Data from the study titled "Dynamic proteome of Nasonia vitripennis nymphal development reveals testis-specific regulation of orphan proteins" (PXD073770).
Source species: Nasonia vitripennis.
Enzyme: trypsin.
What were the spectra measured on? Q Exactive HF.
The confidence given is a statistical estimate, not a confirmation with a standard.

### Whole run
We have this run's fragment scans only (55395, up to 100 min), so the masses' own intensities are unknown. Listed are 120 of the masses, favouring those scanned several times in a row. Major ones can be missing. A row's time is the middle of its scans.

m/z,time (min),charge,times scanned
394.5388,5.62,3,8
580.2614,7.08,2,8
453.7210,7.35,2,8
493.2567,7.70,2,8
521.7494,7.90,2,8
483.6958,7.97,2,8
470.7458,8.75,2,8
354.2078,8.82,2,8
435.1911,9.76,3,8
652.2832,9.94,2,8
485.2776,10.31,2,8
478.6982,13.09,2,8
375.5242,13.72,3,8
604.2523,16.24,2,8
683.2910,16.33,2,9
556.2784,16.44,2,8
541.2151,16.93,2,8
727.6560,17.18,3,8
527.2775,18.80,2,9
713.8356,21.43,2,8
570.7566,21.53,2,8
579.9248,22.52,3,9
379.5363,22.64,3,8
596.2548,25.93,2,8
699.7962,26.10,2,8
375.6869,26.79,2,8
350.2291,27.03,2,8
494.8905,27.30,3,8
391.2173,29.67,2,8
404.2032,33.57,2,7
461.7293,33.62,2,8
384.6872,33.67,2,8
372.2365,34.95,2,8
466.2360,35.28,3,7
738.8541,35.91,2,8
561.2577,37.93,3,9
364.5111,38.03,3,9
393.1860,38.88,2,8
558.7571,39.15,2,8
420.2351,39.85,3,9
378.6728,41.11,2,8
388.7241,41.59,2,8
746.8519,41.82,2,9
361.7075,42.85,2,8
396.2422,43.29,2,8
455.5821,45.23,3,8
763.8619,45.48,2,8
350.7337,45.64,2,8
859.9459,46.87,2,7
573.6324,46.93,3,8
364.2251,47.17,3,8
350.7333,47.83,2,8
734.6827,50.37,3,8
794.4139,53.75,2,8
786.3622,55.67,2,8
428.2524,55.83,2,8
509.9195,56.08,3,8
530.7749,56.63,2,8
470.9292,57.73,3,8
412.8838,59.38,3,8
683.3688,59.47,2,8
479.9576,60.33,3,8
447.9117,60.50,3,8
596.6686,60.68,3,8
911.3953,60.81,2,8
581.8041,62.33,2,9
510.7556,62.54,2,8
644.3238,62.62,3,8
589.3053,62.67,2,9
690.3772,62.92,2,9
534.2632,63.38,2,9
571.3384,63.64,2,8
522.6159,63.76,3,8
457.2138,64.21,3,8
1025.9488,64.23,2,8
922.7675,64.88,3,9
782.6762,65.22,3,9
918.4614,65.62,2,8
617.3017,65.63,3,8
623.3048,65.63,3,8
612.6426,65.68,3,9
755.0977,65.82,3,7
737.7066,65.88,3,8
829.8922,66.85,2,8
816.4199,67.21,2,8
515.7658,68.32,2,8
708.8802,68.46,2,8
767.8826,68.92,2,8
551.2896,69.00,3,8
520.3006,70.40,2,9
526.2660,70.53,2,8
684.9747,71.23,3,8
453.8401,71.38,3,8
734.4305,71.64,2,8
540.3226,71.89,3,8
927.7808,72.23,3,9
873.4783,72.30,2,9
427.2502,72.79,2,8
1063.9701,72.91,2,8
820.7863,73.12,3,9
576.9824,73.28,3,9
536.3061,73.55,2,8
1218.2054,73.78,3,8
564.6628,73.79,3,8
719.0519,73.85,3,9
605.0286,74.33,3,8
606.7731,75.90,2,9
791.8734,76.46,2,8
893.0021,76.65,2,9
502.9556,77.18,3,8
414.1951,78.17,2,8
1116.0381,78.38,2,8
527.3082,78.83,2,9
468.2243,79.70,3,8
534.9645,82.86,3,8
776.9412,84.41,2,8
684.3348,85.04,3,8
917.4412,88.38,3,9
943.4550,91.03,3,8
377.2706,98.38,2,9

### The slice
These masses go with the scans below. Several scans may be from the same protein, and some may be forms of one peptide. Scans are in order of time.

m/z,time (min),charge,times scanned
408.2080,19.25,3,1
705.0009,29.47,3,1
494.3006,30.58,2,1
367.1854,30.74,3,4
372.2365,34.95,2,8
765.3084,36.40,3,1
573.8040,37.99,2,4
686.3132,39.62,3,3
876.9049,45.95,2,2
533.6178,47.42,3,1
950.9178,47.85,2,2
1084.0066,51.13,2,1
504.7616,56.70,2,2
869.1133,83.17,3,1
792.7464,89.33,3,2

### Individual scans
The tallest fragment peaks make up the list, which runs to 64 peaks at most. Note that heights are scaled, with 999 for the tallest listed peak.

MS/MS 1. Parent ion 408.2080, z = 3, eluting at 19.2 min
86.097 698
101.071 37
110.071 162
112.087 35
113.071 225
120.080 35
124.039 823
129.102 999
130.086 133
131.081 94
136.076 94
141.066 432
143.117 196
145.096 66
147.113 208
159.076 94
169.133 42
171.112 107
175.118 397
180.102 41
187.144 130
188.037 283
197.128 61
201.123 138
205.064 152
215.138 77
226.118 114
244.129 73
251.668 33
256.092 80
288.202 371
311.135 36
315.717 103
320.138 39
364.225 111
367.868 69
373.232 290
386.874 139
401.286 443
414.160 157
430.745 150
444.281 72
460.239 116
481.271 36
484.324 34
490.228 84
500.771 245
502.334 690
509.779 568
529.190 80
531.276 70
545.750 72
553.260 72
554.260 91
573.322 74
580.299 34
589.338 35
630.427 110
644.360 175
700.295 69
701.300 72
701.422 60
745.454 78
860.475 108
Matched peaks: 86.097 -> imm. L/I, 112.087 -> imm. R-NH3, 131.081 -> internal GT-CO, 141.066 -> b2-CH4SO, 159.076 -> internal GT, 175.118 -> y1, 187.144 -> internal TL-CO, 197.128 -> internal TL-H2O, 205.064 -> b2, 215.138 -> internal TL, 244.129 -> internal DK, 251.668 -> y4 2+, 288.202 -> y2, 315.717 -> y5 2+, 364.225 -> y6-H2O 2+, 373.232 -> y6 2+, 386.874 -> precursor-CH4SO 3+, 401.286 -> y3, 414.160 -> b5-CH4SO, 430.745 -> y7 2+, 481.271 -> y8 2+, 484.324 -> y4-H2O, 500.771 -> y9-H2O 2+, 502.334 -> y4, 509.779 -> y9 2+, 529.190 -> b6-CH4SO, 630.427 -> y5, 745.454 -> y6, 860.475 -> y7
Interpretation: GM[Oxidation]GTDDKTLIR, 0.99
Source protein: Annexin (100113566, A0A7M7QYY0)

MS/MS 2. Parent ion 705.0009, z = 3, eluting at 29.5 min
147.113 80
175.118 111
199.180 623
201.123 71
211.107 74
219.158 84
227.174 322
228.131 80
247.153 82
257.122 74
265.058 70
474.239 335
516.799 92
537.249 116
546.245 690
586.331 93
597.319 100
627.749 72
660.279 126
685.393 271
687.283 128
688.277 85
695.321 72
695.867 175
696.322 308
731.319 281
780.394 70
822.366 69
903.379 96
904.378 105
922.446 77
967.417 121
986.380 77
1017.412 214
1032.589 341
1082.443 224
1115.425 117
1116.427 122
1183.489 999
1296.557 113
Matched peaks: 175.118 -> y1, 211.107 -> b2-NH3, 228.131 -> b2, 546.245 -> y4, 660.279 -> y5, 731.319 -> y6, 780.394 -> b7-H2O, 903.379 -> y8, 904.378 -> y8 isotope, 1017.412 -> y9
Interpretation: VQQQLNSVAQNGDANPNC[Carbamidomethyl]R, 0.90
Source protein: LIM zinc-binding domain-containing protein (A0A7M7QIR6)

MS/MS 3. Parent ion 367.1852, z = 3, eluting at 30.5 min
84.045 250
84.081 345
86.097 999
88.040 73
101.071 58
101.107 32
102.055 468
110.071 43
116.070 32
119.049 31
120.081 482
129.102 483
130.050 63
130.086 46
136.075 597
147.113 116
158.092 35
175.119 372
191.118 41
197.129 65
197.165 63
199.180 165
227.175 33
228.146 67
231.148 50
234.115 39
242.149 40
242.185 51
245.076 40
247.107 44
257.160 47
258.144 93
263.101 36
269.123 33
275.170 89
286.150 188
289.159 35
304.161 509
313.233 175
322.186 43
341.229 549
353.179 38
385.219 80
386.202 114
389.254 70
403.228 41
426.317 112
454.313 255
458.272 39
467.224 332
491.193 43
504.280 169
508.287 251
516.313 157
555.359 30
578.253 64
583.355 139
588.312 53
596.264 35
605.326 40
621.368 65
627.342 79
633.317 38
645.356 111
Matched peaks: 84.045 -> imm. E-H2O, 84.081 -> imm. K-NH3, 86.097 -> imm. L/I, 88.040 -> imm. D, 101.107 -> a1, 102.055 -> imm. E, 120.081 -> imm. F, 136.075 -> imm. Y, 158.092 -> y1-NH3, 175.119 -> y1, 234.115 -> y3 2+, 242.185 -> b2, 245.076 -> internal DE, 263.101 -> internal FD, 286.150 -> y2-H2O, 304.161 -> y2, 389.254 -> b3, 467.224 -> y3, 504.280 -> b4, 578.253 -> y4-H2O, 596.264 -> y4, 605.326 -> a5, 633.317 -> b5
Interpretation: KIFDEYER, 0.99
Source protein: Annexin (100113566, A0A7M7QYY0)
Apparently also in the isolation window: RALIELQQK, charge 3, m/z 366.89; its peaks: 147.113 -> y1, 228.146 -> b2, 275.170 -> y2, 341.229 -> b3, 403.228 -> y3, 454.313 -> b4, 516.313 -> y4, 583.355 -> b5, 645.356 -> y5

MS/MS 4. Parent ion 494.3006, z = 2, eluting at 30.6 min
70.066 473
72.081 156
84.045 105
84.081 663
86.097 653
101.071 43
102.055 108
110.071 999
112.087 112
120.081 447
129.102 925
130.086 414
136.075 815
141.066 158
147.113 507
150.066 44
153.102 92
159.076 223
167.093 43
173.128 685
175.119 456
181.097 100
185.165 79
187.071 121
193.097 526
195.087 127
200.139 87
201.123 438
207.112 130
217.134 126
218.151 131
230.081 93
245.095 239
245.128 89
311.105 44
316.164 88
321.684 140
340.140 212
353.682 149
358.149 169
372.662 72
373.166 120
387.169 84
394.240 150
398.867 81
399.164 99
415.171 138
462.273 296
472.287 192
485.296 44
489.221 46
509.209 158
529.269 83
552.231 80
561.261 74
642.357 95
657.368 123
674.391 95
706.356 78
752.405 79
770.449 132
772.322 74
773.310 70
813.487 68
Matched peaks: 72.081 -> imm. V, 84.045 -> imm. E-H2O, 86.097 -> imm. L/I, 102.055 -> imm. E, 112.087 -> imm. R-NH3, 173.128 -> a2, 175.119 -> y1, 201.123 -> b2, 394.240 -> y6 2+, 485.296 -> precursor-H2O 2+, 657.368 -> y5-NH3, 674.391 -> y5, 770.449 -> y6-NH3, 813.487 -> b7
Interpretation: TVLTELRR, 0.90
Source protein: UBC core domain-containing protein (100122032, A0A7M7LMP9)

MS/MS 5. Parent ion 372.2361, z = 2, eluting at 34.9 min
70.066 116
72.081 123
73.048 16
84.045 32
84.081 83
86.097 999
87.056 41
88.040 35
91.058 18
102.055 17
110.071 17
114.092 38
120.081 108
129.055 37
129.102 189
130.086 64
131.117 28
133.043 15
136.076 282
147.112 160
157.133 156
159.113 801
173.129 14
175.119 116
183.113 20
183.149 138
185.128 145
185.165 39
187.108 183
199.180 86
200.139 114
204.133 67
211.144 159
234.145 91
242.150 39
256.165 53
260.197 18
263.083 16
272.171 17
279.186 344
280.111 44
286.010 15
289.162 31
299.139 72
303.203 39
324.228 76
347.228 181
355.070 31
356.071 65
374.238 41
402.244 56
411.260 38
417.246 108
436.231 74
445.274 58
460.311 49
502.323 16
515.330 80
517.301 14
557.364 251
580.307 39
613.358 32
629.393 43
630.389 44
Matched peaks: 70.066 -> imm. P, 72.081 -> imm. V, 84.081 -> imm. K-NH3, 86.097 -> imm. L/I, 129.102 -> y1-H2O, 130.086 -> y1-NH3, 147.112 -> y1, 159.113 -> a2, 183.149 -> internal PI-CO, 187.108 -> b2, 211.144 -> internal PI, 234.145 -> y2, 256.165 -> a3, 279.186 -> y5 2+, 324.228 -> internal PIL, 347.228 -> y3, 411.260 -> internal PILS, 460.311 -> y4, 557.364 -> y5
Interpretation: SVPILSK, 0.98
Source protein: UBC core domain-containing protein (100122032, A0A7M7LMP9)

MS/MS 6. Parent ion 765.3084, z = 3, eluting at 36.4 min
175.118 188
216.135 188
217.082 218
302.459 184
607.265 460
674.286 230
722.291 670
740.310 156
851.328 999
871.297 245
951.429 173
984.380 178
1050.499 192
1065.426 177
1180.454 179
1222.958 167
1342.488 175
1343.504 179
Matched peaks: 175.118 -> y1, 217.082 -> b2, 607.265 -> y5, 722.291 -> y6, 851.328 -> y7, 871.297 -> b8, 984.380 -> b9, 1065.426 -> y9, 1180.454 -> y10, 1342.488 -> b12
Interpretation: SEDDTHADIQDDVEDEDSTR isolated at M+2, 0.99
Source protein: LIM zinc-binding domain-containing protein (A0A7M7QIR6)

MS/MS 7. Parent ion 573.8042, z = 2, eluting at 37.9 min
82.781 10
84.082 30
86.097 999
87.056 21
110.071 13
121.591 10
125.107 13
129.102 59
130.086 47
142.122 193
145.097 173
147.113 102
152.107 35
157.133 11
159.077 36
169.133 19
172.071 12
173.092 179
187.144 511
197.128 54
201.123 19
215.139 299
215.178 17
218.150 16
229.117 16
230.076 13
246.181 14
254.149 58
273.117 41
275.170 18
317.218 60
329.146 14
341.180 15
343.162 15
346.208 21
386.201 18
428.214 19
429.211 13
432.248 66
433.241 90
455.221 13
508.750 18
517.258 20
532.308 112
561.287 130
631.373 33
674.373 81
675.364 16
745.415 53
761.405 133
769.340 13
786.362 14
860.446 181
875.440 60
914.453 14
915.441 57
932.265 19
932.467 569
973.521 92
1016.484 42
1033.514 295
Matched peaks: 84.082 -> imm. K-NH3, 86.097 -> imm. L/I, 87.056 -> imm. N, 129.102 -> y1-H2O, 130.086 -> y1-NH3, 147.113 -> y1, 159.077 -> internal TG, 172.071 -> internal GN, 187.144 -> a2, 197.128 -> b2-H2O, 201.123 -> internal SI, 215.139 -> b2, 246.181 -> y2, 254.149 -> b3-H2O, 273.117 -> internal TGN, 317.218 -> y3, 386.201 -> b4, 432.248 -> y4, 455.221 -> b5-H2O, 508.750 -> y10-NH3 2+, 517.258 -> y10 2+, 561.287 -> y5, 674.373 -> y6, 761.405 -> y7, 875.440 -> y8, 914.453 -> y9-H2O, 915.441 -> y9-NH3, 932.467 -> y9, 1016.484 -> y10-NH3, 1033.514 -> y10
Interpretation: ITGNSIEDAVK, 0.99
Source protein: Annexin (100113566, A0A7M7QYY0)

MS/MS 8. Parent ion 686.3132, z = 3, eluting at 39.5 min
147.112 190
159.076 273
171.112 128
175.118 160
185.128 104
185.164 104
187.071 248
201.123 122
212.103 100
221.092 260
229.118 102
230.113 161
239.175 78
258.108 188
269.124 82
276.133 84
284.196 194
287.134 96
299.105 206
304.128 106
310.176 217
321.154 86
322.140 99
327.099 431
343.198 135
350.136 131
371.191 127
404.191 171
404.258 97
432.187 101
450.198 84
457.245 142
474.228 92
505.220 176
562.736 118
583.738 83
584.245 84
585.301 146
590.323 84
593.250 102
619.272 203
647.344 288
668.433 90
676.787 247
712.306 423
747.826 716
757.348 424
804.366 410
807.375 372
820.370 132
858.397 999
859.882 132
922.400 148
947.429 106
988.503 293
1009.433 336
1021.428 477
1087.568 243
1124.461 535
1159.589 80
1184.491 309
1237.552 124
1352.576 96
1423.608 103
Matched peaks: 159.076 -> internal GT, 175.118 -> y1, 185.128 -> internal LA, 187.071 -> internal AD, 201.123 -> internal DI-CO, 212.103 -> internal TQ-H2O, 221.092 -> b2, 229.118 -> internal DI, 230.113 -> internal TQ, 258.108 -> internal AAD, 269.124 -> internal GTQ-H2O, 287.134 -> internal GTQ, 304.128 -> b3-H2O, 322.140 -> b3, 343.198 -> internal TQL, 371.191 -> internal LAAD, 404.191 -> y7 2+, 404.258 -> y3, 432.187 -> b4-H2O, 450.198 -> b4, 505.220 -> y9 2+, 562.736 -> y10 2+, 590.323 -> y5, 619.272 -> y11 2+, 647.344 -> y6, 676.787 -> y12 2+, 712.306 -> y13 2+, 747.826 -> y14 2+, 804.366 -> y15 2+, 807.375 -> y7, 859.882 -> y16-NH3 2+, 922.400 -> y8, 947.429 -> y18 2+, 1009.433 -> y9, 1124.461 -> y10, 1237.552 -> y11, 1352.576 -> y12, 1423.608 -> y13
Interpretation: YGTQLAADIDSDC[Carbamidomethyl]GGETKR, 0.99
Source protein: Annexin (100113566, A0A7M7QYY0)

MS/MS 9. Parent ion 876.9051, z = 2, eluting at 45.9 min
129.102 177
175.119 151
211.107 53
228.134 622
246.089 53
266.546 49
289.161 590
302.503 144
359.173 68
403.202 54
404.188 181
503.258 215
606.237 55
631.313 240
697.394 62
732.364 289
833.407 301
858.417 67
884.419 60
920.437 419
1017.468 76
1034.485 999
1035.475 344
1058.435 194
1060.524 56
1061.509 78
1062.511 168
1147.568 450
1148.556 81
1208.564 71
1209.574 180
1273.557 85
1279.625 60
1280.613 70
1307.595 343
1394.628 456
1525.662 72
Matched peaks: 175.119 -> y1, 211.107 -> b2-NH3, 228.134 -> b2, 246.089 -> internal NM, 289.161 -> y2, 359.173 -> b3, 404.188 -> y3, 503.258 -> y4, 606.237 -> b5, 631.313 -> y6, 732.364 -> y7, 833.407 -> y8, 920.437 -> y9, 1017.468 -> y10-NH3, 1034.485 -> y10, 1147.568 -> y11, 1307.595 -> y12, 1394.628 -> y13, 1525.662 -> y14
Interpretation: INMSC[Carbamidomethyl]INSTTGAVDNR, 0.99
Source protein: UBC core domain-containing protein (100122032, A0A7M7LMP9)

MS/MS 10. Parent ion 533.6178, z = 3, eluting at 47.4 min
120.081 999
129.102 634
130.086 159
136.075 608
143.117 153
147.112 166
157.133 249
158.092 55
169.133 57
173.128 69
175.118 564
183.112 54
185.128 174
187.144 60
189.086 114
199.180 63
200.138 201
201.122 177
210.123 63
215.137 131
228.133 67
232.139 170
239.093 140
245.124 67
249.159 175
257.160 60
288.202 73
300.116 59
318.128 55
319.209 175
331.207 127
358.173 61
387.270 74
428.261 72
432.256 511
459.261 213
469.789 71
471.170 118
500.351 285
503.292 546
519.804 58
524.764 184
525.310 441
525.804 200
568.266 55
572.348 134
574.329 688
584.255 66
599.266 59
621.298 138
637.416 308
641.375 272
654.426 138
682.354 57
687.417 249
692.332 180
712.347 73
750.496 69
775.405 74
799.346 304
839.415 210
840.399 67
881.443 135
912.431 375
Matched peaks: 158.092 -> y1-NH3, 175.118 -> y1, 245.124 -> y2-NH3, 432.256 -> y4, 471.170 -> internal PDEE, 503.292 -> y5, 574.329 -> y6, 584.255 -> internal PDEEI, 687.417 -> y7, 799.346 -> b7, 912.431 -> b8
Interpretation: AEKPDEEILAAGISR, 0.90
Source protein: LIM zinc-binding domain-containing protein (A0A7M7QIR6)

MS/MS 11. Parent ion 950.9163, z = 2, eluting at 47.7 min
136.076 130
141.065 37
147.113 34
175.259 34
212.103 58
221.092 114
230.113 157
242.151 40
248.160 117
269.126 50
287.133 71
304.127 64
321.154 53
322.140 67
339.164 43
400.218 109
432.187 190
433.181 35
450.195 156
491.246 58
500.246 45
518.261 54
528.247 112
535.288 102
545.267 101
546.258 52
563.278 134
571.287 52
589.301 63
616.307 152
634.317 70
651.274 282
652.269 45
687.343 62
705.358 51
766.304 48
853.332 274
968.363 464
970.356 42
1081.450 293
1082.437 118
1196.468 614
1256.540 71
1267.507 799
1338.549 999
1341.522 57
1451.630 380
Against scan 8, the neutral mass is about 156.10 Da lighter. Recurring here: scan 8's b2, b3 and b4. Moved by the same mass: that scan's y3 to 248.160 (y2 here), y6 to 491.246 (y5 here), y7 to 651.274 (y6 here), y8 to 766.304 (y7 here), y9 to 853.332 (y8 here).
Matched peaks: 136.076 -> imm. Y, 147.113 -> y1, 212.103 -> internal TQ-H2O, 221.092 -> b2, 230.113 -> internal TQ, 242.151 -> internal QL, 248.160 -> y2, 269.126 -> internal GTQ-H2O, 287.133 -> internal GTQ, 304.127 -> b3-H2O, 322.140 -> b3, 400.218 -> internal GTQL, 432.187 -> b4-H2O, 450.195 -> b4, 491.246 -> y5, 535.288 -> a5, 545.267 -> b5-H2O, 546.258 -> b5-NH3, 563.278 -> b5, 616.307 -> b6-H2O, 634.317 -> b6, 651.274 -> y6, 687.343 -> b7-H2O, 705.358 -> b7, 766.304 -> y7, 853.332 -> y8, 968.363 -> y9, 1081.450 -> y10, 1196.468 -> y11, 1267.507 -> y12, 1338.549 -> y13, 1451.630 -> y14
Interpretation: YGTQLAADIDSDC[Carbamidomethyl]GGETK, 0.99
Source protein: Annexin (100113566, A0A7M7QYY0)

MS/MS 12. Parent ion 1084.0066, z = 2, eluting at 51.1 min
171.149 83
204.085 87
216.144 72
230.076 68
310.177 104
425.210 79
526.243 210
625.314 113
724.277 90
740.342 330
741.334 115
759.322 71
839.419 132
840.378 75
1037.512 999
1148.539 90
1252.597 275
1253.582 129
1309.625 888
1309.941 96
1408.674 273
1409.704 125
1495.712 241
Matched peaks: 171.149 -> a2, 230.076 -> internal DN, 310.177 -> y2, 425.210 -> y3, 526.243 -> y4, 625.314 -> y5, 740.342 -> y6, 759.322 -> b7, 839.419 -> y7, 840.378 -> b8-H2O, 1037.512 -> y9, 1148.539 -> y10-NH3, 1252.597 -> y11, 1309.625 -> y12, 1408.674 -> y13, 1495.712 -> y14
Interpretation: VVDNDESVGSQPTVDVTDYK, 0.99
Source protein: LIM zinc-binding domain-containing protein (A0A7M7QIR6)

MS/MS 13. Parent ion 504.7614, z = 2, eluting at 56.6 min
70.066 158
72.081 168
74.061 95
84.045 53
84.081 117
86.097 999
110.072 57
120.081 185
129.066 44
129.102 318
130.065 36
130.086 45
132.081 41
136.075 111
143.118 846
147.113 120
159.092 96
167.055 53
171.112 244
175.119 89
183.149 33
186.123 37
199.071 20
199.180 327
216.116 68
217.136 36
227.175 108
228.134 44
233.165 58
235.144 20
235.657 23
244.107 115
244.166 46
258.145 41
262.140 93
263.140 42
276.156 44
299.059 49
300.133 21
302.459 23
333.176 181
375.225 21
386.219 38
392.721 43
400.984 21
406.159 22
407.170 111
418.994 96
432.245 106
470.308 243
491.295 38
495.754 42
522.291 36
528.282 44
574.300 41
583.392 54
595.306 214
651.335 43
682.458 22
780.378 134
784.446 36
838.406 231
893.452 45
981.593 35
Matched peaks: none
Interpretation: unknown

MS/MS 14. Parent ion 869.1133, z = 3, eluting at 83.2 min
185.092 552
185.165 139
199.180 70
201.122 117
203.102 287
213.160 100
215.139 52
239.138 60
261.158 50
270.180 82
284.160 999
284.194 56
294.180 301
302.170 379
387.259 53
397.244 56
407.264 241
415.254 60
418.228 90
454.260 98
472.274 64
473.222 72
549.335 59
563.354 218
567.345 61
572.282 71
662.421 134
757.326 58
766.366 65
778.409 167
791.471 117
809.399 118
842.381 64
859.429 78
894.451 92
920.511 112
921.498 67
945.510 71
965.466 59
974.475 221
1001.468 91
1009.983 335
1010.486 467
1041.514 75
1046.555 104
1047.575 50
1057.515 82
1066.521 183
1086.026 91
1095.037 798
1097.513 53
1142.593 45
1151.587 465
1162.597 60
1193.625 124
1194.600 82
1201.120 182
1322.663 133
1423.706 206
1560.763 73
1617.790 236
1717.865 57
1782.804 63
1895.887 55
Matched peaks: none
Interpretation: unassigned

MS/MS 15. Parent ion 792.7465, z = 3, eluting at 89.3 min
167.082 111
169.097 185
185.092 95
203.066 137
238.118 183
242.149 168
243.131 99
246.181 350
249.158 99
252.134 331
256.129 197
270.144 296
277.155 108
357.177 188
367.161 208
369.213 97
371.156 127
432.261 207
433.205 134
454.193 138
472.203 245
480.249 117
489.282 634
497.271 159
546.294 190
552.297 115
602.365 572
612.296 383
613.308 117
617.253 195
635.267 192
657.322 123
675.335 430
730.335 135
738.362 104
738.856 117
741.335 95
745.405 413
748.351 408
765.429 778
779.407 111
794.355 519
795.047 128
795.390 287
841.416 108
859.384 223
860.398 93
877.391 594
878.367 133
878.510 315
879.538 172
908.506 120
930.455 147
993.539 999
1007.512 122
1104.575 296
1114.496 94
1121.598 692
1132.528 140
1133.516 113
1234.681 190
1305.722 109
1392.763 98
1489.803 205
Matched peaks: none
Interpretation: unassigned

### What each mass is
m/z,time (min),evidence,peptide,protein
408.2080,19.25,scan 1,GM[Oxidation]GTDDKTLIR,Annexin (A0A7M7QYY0)
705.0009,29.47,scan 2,VQQQLNSVAQNGDANPNC[Carbamidomethyl]R,LIM zinc-binding domain-containing protein (A0A7M7QIR6)
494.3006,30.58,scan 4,TVLTELRR,UBC core domain-containing protein (A0A7M7LMP9)
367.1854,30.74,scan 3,KIFDEYER,Annexin (A0A7M7QYY0)
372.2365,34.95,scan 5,SVPILSK,UBC core domain-containing protein (A0A7M7LMP9)
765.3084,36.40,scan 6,SEDDTHADIQDDVEDEDSTR isolated at M+2,LIM zinc-binding domain-containing protein (A0A7M7QIR6)
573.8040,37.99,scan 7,ITGNSIEDAVK,Annexin (A0A7M7QYY0)
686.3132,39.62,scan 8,YGTQLAADIDSDC[Carbamidomethyl]GGETKR,Annexin (A0A7M7QYY0)
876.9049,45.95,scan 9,INMSC[Carbamidomethyl]INSTTGAVDNR,UBC core domain-containing protein (A0A7M7LMP9)
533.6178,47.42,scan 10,AEKPDEEILAAGISR,LIM zinc-binding domain-containing protein (A0A7M7QIR6)
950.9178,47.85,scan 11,YGTQLAADIDSDC[Carbamidomethyl]GGETK,Annexin (A0A7M7QYY0)
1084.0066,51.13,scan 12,VVDNDESVGSQPTVDVTDYK,LIM zinc-binding domain-containing protein (A0A7M7QIR6)
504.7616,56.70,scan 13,no label,-
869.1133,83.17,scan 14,no label,-
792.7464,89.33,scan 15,no label,-

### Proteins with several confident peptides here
- Scans 1, 3, 7, 8 and 11: 5 peptides of Annexin (100113566, A0A7M7QYY0). These scans cover residues 214-232, 267-277 and 298-316 of its 323 residues.
- Scans 2, 6, 10 and 12: 4 peptides of LIM zinc-binding domain-containing protein (A0A7M7QIR6). These scans cover residues 317-336, 413-432, 782-800 and 1107-1121 of its 1511 residues.
- Scans 4, 5 and 9: 3 peptides of UBC core domain-containing protein (100122032, A0A7M7LMP9). These scans cover residues 87-109 and 118-125 of its 144 residues.